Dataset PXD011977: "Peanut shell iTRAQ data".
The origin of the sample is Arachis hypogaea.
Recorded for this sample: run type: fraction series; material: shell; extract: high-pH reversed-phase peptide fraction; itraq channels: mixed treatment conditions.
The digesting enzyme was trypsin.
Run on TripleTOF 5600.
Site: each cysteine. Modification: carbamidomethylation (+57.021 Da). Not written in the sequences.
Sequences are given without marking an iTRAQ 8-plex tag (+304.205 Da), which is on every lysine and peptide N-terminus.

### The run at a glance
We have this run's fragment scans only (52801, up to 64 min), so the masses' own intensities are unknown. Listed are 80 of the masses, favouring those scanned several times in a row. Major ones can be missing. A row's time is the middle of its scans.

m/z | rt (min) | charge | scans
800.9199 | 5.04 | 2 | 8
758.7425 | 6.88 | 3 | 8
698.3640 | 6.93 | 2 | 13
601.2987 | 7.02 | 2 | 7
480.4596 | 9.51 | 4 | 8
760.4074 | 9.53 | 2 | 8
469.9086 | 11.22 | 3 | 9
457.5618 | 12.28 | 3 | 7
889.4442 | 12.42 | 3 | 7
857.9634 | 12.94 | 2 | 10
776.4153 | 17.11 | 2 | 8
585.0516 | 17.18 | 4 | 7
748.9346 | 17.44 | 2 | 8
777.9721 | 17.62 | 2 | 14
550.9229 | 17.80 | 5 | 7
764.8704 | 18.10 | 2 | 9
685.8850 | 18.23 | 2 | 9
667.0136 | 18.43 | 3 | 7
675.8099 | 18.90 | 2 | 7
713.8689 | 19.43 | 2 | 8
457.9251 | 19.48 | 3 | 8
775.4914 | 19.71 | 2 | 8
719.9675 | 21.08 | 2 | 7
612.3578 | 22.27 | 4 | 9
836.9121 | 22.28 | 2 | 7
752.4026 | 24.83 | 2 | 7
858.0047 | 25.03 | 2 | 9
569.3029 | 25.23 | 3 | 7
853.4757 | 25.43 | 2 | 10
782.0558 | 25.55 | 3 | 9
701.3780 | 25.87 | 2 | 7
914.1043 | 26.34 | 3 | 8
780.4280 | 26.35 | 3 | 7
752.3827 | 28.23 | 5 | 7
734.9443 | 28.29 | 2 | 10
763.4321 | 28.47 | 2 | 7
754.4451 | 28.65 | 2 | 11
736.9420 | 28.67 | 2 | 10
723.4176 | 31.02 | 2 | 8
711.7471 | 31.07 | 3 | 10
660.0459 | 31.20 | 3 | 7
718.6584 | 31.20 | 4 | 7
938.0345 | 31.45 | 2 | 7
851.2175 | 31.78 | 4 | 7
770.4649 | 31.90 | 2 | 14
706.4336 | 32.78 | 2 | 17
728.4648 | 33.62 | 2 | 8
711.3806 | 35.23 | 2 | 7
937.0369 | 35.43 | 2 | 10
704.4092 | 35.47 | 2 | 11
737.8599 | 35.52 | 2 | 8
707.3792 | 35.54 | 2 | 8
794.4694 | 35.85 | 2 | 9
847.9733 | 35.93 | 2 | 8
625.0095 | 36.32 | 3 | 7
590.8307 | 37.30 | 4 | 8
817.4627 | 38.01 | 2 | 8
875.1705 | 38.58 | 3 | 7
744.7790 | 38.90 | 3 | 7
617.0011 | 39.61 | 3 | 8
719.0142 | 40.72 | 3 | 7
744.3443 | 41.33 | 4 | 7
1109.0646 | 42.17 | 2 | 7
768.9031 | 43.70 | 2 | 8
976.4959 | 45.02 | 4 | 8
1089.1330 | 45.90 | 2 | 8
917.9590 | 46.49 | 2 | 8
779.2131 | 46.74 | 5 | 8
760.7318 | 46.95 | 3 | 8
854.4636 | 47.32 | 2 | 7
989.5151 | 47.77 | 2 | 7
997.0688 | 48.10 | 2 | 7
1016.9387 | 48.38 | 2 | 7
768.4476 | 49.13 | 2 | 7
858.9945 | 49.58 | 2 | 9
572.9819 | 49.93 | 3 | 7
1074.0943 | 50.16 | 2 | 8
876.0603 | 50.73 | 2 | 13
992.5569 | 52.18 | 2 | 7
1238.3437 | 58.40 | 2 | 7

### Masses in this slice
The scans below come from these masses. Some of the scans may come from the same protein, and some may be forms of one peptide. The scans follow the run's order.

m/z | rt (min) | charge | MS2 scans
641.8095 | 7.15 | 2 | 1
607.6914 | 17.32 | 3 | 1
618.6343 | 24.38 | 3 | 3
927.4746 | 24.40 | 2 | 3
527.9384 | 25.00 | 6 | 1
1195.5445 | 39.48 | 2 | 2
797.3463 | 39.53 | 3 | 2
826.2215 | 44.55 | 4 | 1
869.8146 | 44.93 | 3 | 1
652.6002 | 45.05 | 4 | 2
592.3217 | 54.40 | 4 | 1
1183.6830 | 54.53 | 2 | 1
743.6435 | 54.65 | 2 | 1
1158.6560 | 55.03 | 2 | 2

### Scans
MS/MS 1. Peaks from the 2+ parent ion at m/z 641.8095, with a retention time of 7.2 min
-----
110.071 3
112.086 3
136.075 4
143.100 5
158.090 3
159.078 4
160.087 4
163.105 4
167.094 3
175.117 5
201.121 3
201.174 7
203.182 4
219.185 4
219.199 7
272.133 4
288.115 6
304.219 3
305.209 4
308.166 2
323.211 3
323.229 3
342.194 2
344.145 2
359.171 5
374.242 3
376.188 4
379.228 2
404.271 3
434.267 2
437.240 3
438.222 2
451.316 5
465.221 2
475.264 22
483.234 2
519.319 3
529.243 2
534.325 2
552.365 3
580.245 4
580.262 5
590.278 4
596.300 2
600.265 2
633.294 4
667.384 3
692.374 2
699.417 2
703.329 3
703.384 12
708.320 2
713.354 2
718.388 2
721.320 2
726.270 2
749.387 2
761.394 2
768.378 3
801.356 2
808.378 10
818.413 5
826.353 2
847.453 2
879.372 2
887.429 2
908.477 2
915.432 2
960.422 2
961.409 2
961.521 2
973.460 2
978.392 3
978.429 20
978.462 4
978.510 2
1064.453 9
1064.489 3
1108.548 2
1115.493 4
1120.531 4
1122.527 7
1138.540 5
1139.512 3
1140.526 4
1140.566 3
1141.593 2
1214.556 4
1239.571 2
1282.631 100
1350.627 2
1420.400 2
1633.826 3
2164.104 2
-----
Interpreted peaks:
y1	175.117
y4	376.188
y5	475.264
y6	590.278
y7	703.384
y8	818.413
b2	580.262
b4	808.378
y1-NH3	158.090
y3-NH3	272.133
y4-NH3	359.171
y8-NH3	801.356
a1	437.240
precursor-NH3++	633.294
precursor	1282.631
Imm-R-NH3	112.086
whole tag	305.209
Leading candidate: CDLDVSGGR (prob. 0.99)
From: Conglutin (Q647G9)

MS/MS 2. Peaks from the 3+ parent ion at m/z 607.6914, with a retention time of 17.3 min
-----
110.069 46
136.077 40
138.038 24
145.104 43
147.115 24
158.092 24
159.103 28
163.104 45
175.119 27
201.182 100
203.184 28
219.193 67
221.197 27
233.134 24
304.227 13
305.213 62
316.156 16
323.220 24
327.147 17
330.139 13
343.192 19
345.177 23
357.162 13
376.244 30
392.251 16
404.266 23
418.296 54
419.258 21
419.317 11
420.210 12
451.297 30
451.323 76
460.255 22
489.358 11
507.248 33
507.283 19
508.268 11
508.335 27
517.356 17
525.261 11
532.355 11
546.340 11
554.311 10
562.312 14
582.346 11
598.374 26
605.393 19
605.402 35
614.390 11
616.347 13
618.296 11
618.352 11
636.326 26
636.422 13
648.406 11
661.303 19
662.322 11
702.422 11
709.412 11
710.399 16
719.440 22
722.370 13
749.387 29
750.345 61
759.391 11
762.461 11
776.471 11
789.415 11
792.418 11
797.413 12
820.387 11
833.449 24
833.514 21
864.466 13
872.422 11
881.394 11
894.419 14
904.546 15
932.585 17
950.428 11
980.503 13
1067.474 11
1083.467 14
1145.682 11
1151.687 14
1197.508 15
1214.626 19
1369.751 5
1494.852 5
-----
Interpreted peaks:
y1	451.323
y2	508.335
y3	605.393
y4	719.440
y12++	702.422
b1	418.296
b2	517.356
b5	776.471
b6	833.514
b7	932.585
whole tag	305.213
Leading candidate: IVTTGGVIGNPGK (prob. 0.90)
From: Miraculin (Ahy_B05g074362, A0A444YYN2)

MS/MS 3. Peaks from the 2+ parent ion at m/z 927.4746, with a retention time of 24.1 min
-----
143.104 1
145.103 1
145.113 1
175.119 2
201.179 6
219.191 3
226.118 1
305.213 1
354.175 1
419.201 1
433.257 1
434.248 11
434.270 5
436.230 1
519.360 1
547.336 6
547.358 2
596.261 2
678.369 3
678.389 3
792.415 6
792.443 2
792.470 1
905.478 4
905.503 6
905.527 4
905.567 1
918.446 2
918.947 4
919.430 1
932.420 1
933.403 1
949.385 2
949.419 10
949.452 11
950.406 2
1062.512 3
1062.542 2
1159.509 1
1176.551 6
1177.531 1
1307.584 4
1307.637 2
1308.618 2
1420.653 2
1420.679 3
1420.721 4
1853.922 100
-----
Interpreted peaks:
y1	175.119
y3	436.230
y4	596.261
y7	949.419
y8	1062.512
y9	1176.551
y10	1307.584
y11	1420.679
b1	434.248
b2	547.336
b3	678.389
b4	792.415
b5	905.503
y3-NH3	419.201
y7-NH3	932.420
y9-NH3	1159.509
precursor-H2O++	918.446
precursor-NH3++	918.947
precursor	1853.922
internal-PQQ	354.175
whole tag	305.213
Leading candidate: ELMNLPQQCNFR (prob. 0.99)
From: Conglutin (Q647G9)

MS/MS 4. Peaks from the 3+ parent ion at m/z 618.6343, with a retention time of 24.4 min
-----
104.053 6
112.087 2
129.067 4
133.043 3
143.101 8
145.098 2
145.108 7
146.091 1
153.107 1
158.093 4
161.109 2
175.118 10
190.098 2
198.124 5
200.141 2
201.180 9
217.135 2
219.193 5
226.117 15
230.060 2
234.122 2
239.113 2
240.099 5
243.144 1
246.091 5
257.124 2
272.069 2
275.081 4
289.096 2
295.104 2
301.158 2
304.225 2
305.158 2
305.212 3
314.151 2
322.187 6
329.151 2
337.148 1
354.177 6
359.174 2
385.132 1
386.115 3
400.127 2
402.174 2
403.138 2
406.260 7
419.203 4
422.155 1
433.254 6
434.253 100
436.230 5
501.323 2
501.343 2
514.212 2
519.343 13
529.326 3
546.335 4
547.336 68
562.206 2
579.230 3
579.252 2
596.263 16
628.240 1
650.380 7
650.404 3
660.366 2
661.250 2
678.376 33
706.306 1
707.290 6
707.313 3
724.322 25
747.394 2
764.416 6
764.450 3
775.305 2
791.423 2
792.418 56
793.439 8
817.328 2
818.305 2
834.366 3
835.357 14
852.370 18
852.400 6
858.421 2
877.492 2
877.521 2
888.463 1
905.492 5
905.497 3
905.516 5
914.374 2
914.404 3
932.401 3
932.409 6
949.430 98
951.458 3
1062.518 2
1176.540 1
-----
Same neutral mass as scan 3, at another charge and at about the same time. The peaks in common include scan 3's b4, b5, y1, y3, y4, y7, y8 and y9.
Interpreted peaks:
y1	175.118
y2	322.187
y3	436.230
y4	596.263
y5	724.322
y6	852.370
y7	949.430
y8	1062.518
y9	1176.540
b1	434.253
b2	547.336
b3	678.376
b4	792.418
b5	905.497
y1-NH3	158.093
y2-NH3	305.158
y3-NH3	419.203
y4-NH3	579.230
y5-NH3	707.290
y6-NH3	835.357
y7-NH3	932.401
b2-H2O	529.326
b3-H2O	660.366
b5-NH3	888.463
a1	406.260
a2	519.343
a3	650.380
internal-PQ-CO	198.124
internal-PQ	226.117
internal-MN	246.091
internal-QQ	257.124
internal-CN	275.081
internal-QC	289.096
internal-PQQ	354.177
internal-LMN	359.174
internal-QCN	403.138
Imm-M	104.053
Imm-R-NH3	112.087
Imm-C(cam)	133.043
whole tag	305.212
Leading candidate: ELMNLPQQCNFR (prob. 0.99)
From: Conglutin (Q647G9)

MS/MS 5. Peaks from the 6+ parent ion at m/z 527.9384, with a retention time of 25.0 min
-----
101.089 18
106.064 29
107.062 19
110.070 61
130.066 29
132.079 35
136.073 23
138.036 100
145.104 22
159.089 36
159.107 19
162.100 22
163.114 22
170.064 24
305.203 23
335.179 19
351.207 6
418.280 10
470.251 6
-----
Interpreted peaks: -
Leading candidate: not identified

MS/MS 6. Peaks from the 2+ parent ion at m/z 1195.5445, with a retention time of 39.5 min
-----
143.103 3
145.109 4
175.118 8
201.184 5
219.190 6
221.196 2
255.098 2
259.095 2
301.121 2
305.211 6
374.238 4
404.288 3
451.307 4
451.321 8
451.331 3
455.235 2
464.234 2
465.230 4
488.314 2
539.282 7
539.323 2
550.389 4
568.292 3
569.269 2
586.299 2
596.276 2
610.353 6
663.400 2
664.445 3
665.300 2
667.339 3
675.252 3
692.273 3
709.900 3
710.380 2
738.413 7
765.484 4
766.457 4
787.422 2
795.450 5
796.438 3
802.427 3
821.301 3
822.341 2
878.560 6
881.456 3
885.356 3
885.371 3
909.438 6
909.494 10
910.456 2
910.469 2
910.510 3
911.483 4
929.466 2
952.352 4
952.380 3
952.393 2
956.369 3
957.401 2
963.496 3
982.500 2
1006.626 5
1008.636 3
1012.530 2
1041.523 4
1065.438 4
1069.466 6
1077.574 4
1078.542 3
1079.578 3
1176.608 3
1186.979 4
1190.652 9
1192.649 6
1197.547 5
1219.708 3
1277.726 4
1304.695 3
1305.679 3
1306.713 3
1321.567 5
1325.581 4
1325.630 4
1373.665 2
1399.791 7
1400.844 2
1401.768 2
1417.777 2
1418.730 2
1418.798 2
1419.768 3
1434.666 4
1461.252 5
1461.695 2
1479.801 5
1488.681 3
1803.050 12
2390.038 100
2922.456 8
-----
Interpreted peaks:
y1	175.118
y5	692.273
y6	821.301
y7	952.352
y8	1065.438
y10	1321.567
y11	1434.666
b2	596.276
b4	885.356
b5	956.369
b6	1069.466
b7	1197.547
b8	1325.581
y5-NH3	675.252
y12-NH3	1488.681
a2	568.292
precursor-NH3++	1186.979
whole tag	305.211
Leading candidate: CMCEALQQIMENQCDR (prob. 0.90)
From: Conglutin (Q647G9)

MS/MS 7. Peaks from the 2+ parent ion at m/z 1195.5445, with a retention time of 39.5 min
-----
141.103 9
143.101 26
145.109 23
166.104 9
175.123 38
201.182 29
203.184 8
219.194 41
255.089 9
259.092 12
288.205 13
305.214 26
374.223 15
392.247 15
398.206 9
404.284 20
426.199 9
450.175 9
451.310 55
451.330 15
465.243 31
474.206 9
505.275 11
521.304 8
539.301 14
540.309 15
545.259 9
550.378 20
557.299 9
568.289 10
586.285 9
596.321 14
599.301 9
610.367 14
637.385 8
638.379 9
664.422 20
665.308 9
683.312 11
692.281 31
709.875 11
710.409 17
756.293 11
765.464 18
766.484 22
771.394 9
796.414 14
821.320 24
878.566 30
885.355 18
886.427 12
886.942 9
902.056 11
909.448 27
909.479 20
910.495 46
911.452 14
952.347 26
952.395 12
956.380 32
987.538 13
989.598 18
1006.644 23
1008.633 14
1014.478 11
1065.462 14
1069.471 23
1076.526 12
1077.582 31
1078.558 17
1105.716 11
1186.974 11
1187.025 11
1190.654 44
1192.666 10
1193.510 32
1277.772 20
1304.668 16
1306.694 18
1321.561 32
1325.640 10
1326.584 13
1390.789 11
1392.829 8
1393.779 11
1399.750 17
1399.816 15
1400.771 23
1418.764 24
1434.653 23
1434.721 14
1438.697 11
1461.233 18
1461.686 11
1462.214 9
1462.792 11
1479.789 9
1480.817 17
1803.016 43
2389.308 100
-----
Same precursor as scan 6 and at about the same time. Shared peaks include that scan's b4, b5, b6, y5, y7, y8, y10 and y11.
Interpreted peaks:
y3	450.175
y5	692.281
y6	821.320
y7	952.347
y8	1065.462
y9	1193.510
y10	1321.561
y11	1434.653
b1	465.243
b4	885.355
b5	956.380
b6	1069.471
b9	1438.697
a2	568.289
precursor-NH3++	1187.025
whole tag	305.214
Leading candidate: CMCEALQQIMENQCDR (prob. 0.99)
From: Conglutin (Q647G9)

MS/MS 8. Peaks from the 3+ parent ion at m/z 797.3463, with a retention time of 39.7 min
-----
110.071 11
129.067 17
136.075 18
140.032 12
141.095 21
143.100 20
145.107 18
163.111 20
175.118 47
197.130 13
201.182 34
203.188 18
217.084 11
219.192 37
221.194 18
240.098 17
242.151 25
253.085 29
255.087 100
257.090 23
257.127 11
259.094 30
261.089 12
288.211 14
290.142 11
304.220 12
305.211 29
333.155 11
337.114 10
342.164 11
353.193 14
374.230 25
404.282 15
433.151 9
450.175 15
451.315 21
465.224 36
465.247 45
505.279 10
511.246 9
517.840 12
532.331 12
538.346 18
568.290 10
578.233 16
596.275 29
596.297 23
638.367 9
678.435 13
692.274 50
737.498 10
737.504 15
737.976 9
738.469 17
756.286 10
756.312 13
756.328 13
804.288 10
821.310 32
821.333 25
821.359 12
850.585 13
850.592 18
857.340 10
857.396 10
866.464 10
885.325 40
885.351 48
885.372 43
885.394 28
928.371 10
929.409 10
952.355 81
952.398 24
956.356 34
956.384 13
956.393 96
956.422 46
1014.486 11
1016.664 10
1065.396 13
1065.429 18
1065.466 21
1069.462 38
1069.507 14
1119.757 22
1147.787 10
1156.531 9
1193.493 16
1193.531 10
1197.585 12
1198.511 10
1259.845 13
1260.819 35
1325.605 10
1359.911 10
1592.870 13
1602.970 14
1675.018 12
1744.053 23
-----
The same neutral mass as scan 6, at another charge and at about the same time. Shared peaks include that scan's b4, b6, b8, y1, y5, y6, y7 and y8.
Interpreted peaks:
y1	175.118
y2	290.142
y3	450.175
y4	578.233
y5	692.274
y6	821.310
y7	952.355
y8	1065.429
y9	1193.493
b1	465.247
b2	596.275
b3	756.312
b4	885.351
b5	956.393
b6	1069.462
b8	1325.605
y3-NH3	433.151
y6-NH3	804.288
a2	568.290
whole tag	305.211
Leading candidate: CMCEALQQIMENQCDR (prob. 0.99)
From: Conglutin (Q647G9)

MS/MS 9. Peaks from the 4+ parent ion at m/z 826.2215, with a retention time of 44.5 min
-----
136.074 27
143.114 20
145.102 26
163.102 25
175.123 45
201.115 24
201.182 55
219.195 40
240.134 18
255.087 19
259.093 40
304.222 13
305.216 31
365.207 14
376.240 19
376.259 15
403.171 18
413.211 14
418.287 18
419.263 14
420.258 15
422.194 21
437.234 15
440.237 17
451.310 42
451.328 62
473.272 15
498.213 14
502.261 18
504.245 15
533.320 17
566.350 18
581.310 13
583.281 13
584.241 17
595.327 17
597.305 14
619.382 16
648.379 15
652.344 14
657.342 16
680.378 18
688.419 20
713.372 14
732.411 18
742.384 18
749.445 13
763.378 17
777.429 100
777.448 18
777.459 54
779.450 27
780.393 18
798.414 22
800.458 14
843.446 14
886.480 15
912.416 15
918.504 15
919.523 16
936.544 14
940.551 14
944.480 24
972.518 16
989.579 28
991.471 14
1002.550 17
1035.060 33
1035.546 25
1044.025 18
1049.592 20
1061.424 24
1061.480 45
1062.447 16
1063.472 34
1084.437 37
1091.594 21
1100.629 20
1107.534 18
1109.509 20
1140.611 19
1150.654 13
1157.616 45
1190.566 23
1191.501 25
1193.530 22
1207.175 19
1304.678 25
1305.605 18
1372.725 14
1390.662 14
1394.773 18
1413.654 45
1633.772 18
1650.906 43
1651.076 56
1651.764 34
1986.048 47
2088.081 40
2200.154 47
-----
Interpreted peaks:
y1	451.310
y2	566.350
y3	680.378
y4	777.448
y6	989.579
y18++	1150.654
y24++++	732.411
b4	688.419
b7	1002.550
b14++	886.480
b16	1986.048
b18	2200.154
b17-H2O++	1035.060
b17-NH3++	1035.546
b18-H2O++	1091.594
Leading candidate: AIQAQEGVTALRDNVDTLIVIPNDK (prob. 0.90)
From: Uncharacterized protein (Ahy_A02g005616, A0A445E7R6)

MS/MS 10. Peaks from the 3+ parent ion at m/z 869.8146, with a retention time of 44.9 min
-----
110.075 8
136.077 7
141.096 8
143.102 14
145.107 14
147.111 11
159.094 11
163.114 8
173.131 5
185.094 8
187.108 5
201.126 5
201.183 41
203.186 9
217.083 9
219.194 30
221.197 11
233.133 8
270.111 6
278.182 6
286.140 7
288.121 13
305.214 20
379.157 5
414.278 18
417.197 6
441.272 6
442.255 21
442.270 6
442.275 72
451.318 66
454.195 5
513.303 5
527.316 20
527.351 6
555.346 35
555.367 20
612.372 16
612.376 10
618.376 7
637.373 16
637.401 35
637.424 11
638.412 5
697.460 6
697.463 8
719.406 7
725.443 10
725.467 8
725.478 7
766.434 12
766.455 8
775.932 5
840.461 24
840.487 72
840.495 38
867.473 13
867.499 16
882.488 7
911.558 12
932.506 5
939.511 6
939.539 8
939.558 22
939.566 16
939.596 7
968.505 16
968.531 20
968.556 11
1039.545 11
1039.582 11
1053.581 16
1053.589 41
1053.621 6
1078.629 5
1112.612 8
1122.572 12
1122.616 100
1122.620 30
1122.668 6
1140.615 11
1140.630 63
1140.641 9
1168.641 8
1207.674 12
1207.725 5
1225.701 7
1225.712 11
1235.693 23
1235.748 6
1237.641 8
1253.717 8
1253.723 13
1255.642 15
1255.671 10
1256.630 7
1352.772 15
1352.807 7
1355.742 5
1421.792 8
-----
Interpreted peaks:
y1	451.318
y2	637.401
y3	766.434
y4	867.499
y5	968.531
y6	1039.582
y8	1255.642
b1	442.270
b2	555.346
b2++	278.182
b3	612.376
b4	725.467
b5	840.487
b6	939.558
b7	1053.589
b8	1140.630
b9	1253.717
b10	1352.772
y8-H2O	1237.641
b8-H2O	1122.620
b9-H2O	1235.693
b11-H2O	1421.792
b12-H2O++	775.932
a1	414.278
a2	527.351
a4	697.463
a6	911.558
a9	1225.712
internal-GID	286.140
Imm-W	159.094
whole tag	305.214
Leading candidate: HIGIDVNSIVSEATTEWK (prob. 0.99)
From: Legume lectin domain-containing protein (Ahy_B09g098661, A0A444XRU7)

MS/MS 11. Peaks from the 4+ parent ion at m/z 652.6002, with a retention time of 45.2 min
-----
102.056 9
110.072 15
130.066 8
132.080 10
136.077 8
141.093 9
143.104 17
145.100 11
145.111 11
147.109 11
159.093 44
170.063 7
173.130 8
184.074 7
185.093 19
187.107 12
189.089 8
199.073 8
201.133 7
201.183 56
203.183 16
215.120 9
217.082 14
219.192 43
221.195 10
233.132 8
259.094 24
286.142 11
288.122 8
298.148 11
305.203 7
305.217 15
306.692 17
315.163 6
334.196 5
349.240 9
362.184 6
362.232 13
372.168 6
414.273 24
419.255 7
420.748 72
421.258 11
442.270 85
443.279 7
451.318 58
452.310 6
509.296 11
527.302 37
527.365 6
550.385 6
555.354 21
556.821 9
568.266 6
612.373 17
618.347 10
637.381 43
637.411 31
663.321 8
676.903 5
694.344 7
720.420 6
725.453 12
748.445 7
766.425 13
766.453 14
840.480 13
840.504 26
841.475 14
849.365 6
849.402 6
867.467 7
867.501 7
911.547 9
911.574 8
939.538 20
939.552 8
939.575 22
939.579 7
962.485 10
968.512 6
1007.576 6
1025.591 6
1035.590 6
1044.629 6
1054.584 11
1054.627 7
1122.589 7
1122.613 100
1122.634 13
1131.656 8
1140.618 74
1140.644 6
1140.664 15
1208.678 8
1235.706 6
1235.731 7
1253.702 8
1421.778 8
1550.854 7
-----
The same neutral mass as scan 10, in a different charge state and at about the same time. Recurring here: scan 10's b3, b4, b5, b6, b8, b9, y1 and y4.
Interpreted peaks:
y1	451.318
y3	766.453
y4	867.501
b1	442.270
b2	555.354
b3	612.373
b3++	306.692
b4	725.453
b5	840.480
b5++	420.748
b6	939.552
b7++	527.302
b8	1140.644
b9	1253.702
b10++	676.903
b11++	720.420
b7-H2O	1035.590
b8-H2O	1122.613
b9-H2O	1235.706
b9-H2O++	618.347
b11-H2O	1421.778
b12-H2O	1550.854
a1	414.273
a2	527.365
internal-NSI	315.163
Imm-E	102.056
Imm-H	110.072
Imm-W	159.093
Leading candidate: HIGIDVNSIVSEATTEWK (prob. 0.99)
From: Legume lectin domain-containing protein (Ahy_B09g098661, A0A444XRU7)

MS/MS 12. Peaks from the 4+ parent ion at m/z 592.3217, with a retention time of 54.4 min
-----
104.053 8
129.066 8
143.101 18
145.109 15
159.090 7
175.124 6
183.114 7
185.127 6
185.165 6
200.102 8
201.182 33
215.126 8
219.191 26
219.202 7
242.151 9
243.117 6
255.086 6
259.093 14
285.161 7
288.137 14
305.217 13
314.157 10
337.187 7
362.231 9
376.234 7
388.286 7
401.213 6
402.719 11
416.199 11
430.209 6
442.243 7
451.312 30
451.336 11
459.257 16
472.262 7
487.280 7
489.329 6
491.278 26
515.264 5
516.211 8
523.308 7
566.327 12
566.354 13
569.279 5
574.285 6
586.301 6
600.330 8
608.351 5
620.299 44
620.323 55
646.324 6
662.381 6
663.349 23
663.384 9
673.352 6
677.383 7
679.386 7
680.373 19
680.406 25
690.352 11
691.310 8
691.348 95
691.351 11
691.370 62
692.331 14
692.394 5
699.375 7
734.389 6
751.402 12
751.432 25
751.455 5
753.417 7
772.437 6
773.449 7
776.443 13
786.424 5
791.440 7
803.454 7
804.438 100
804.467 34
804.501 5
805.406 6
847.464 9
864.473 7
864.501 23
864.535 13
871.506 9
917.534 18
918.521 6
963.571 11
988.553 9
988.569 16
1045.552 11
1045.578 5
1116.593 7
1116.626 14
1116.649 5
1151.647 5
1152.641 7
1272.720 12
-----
Interpreted peaks:
y1	451.312
y2	566.354
y4	751.432
y5	864.501
y6	963.571
y8	1151.647
b1	362.231
b2	491.278
b3	620.323
b4	691.351
b5	804.438
b6	917.534
b7	988.569
b8	1045.578
b9	1116.626
b11	1272.720
y3-H2O	662.381
y3-NH3	663.349
y4-NH3	734.389
y13-NH3++	773.449
b4-H2O	673.352
b5-H2O	786.424
a5	776.443
internal-AGA	200.102
internal-LAG	242.151
internal-VGM	288.137
Imm-M	104.053
Leading candidate: GEEALLAGAVGMVLANDK (prob. 0.99)
From: Subtilisin-like protease SBT5.3 (Ahy_A04g021562, A0A445DKS8)

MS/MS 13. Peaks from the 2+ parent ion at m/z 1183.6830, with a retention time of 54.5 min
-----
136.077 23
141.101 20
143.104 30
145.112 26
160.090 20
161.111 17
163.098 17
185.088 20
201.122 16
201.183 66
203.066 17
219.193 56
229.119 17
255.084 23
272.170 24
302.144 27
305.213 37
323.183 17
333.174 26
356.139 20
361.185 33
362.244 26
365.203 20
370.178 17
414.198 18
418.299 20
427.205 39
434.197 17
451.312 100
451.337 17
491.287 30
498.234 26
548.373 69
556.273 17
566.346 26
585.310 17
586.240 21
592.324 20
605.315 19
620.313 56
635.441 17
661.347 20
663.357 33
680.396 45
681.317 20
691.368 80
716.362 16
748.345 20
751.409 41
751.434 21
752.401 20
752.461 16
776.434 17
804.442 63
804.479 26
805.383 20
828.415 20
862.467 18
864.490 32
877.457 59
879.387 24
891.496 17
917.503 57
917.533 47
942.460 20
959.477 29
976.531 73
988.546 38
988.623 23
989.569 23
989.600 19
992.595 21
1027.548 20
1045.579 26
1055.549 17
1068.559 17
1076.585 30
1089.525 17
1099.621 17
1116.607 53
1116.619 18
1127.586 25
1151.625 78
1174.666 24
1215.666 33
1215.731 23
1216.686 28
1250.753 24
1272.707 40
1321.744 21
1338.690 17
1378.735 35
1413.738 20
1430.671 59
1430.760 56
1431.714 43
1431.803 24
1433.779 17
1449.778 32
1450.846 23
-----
The same neutral mass as scan 12, in a different charge state and at about the same time. Recurring here: scan 12's b7, b8, b9, b11, y1, y2, y4 and y8.
Interpreted peaks:
y1	451.312
y2	566.346
y3	680.396
y4	751.434
y8	1151.625
y10	1321.744
y12	1449.778
b3	620.313
b4	691.368
b5	804.442
b6	917.533
b7	988.546
b8	1045.579
b9	1116.619
b10	1215.666
b11	1272.707
y3-NH3	663.357
y12-H2O	1431.803
a3	592.324
precursor-H2O++	1174.666
internal-LAND	414.198
whole tag	305.213
Leading candidate: GEEALLAGAVGMVLANDK (prob. 0.99)
From: Subtilisin-like protease SBT5.3 (Ahy_A04g021562, A0A445DKS8)

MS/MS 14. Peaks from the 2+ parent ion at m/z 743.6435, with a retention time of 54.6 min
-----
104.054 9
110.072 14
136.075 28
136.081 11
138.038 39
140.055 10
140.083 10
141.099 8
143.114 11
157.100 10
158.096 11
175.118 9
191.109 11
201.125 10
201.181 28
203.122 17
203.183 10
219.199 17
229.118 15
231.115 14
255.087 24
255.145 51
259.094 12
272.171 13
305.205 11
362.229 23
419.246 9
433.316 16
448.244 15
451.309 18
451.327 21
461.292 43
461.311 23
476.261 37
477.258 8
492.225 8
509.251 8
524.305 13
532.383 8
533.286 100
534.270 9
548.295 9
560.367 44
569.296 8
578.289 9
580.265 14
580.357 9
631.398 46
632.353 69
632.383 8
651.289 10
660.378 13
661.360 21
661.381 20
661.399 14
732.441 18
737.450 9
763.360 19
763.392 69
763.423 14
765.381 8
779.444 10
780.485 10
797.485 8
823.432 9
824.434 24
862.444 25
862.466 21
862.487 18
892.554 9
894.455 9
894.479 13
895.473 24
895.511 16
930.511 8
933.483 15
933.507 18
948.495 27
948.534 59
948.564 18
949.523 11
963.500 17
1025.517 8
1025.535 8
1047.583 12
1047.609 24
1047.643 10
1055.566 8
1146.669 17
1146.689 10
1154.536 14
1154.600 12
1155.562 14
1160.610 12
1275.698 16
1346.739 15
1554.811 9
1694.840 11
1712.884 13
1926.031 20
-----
Interpreted peaks: -
Leading candidate: unassigned

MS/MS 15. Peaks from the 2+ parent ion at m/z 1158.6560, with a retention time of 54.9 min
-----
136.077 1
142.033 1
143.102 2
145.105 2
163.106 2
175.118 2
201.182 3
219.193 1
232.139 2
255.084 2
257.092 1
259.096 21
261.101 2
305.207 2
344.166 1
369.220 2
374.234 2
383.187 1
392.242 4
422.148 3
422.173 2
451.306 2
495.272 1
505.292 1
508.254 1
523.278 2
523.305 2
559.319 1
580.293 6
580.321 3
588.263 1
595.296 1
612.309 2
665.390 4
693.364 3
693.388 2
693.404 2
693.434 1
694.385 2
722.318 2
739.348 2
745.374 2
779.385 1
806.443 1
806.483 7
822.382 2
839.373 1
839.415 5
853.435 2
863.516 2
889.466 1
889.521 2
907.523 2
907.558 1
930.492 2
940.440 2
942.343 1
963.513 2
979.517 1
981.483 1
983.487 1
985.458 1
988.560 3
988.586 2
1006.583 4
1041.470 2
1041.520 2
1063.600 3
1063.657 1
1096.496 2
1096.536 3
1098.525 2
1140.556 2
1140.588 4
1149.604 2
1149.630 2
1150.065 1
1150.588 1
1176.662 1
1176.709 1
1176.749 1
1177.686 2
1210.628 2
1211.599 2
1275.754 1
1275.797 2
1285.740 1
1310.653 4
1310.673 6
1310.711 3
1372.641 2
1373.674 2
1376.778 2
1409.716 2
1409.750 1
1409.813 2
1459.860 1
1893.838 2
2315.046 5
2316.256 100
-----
Interpreted peaks:
y1	175.118
y2	232.139
y4	508.254
y7	839.415
y8	940.440
y9	1041.520
y10	1140.556
y12	1310.673
y13	1409.750
b1	392.242
b2	523.278
b4	693.388
b5	806.483
b6	907.523
b7	1006.583
b8	1063.600
b9	1176.709
b10	1275.754
y7-NH3	822.382
b6-H2O	889.521
b7-H2O	988.586
b12-H2O	1459.860
a4	665.390
precursor-H2O++	1149.630
precursor	2316.256
Leading candidate: SMGILTVGIVTTPFSFEGR (prob. 0.99)
From: Uncharacterized protein (Ahy_A02g005616, A0A445E7R6)

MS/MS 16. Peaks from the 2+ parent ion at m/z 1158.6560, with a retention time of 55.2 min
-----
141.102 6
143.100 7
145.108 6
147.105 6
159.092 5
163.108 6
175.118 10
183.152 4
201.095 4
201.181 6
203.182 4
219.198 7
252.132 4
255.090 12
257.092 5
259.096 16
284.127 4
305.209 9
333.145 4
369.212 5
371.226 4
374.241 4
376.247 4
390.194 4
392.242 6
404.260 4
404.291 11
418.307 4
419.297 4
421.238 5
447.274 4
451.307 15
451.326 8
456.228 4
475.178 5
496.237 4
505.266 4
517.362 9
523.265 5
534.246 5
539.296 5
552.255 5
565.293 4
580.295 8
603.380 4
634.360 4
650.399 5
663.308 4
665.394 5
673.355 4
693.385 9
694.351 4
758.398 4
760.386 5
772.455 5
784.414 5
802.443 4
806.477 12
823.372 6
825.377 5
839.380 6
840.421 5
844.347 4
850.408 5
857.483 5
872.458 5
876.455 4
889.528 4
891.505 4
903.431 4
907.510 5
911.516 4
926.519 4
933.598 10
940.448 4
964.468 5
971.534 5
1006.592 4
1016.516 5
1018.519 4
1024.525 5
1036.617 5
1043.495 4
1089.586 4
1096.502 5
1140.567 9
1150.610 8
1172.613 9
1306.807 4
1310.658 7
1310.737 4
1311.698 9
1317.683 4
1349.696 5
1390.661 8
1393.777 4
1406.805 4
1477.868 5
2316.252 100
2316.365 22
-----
Same precursor as scan 15 and at about the same time. Recurring here: scan 15's b4, b5, b6, b7, y1, y8, y10 and y12.
Interpreted peaks:
y1	175.118
y8	940.448
y10	1140.567
y12	1310.658
b1	392.242
b4	693.385
b5	806.477
b6	907.510
b7	1006.592
b12	1477.868
b2-H2O	505.266
b6-H2O	889.528
a4	665.394
precursor	2316.252
whole tag	305.209
Leading candidate: SMGILTVGIVTTPFSFEGR (prob. 0.90)
From: Uncharacterized protein (Ahy_A02g005616, A0A445E7R6)

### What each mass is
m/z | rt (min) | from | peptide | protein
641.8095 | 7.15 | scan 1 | CDLDVSGGR | Conglutin (Q647G9)
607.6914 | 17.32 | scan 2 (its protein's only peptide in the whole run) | IVTTGGVIGNPGK | Miraculin (A0A444YYN2) (rests on one peptide)
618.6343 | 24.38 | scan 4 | ELMNLPQQCNFR | Conglutin (Q647G9)
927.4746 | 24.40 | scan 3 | ELMNLPQQCNFR | Conglutin (Q647G9)
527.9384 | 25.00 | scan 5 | no label | -
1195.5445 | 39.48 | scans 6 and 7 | CMCEALQQIMENQCDR | Conglutin (Q647G9)
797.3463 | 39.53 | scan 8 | CMCEALQQIMENQCDR | Conglutin (Q647G9)
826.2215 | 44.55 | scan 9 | AIQAQEGVTALRDNVDTLIVIPNDK | Uncharacterized protein (A0A445E7R6)
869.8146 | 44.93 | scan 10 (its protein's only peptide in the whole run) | HIGIDVNSIVSEATTEWK | Legume lectin domain-containing protein (A0A444XRU7) (rests on one peptide)
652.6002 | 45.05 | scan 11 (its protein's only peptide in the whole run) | HIGIDVNSIVSEATTEWK | Legume lectin domain-containing protein (A0A444XRU7) (rests on one peptide)
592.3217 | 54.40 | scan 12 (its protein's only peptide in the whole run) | GEEALLAGAVGMVLANDK | Subtilisin-like protease SBT5.3 (A0A445DKS8) (rests on one peptide)
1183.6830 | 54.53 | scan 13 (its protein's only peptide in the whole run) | GEEALLAGAVGMVLANDK | Subtilisin-like protease SBT5.3 (A0A445DKS8) (rests on one peptide)
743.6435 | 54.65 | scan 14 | no label | -
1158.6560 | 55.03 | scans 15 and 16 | SMGILTVGIVTTPFSFEGR | Uncharacterized protein (A0A445E7R6)

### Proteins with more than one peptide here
- Scans 1, 3, 4, 6, 7 and 8: 3 peptides of Conglutin (Q647G9). These scans cover residues 92-107, 120-131 and 136-144 of its 145 residues.
- Scans 9, 15 and 16: 2 peptides of Uncharacterized protein (Ahy_A02g005616, A0A445E7R6). These scans cover residues 240-258 and 261-285 of its 487 residues.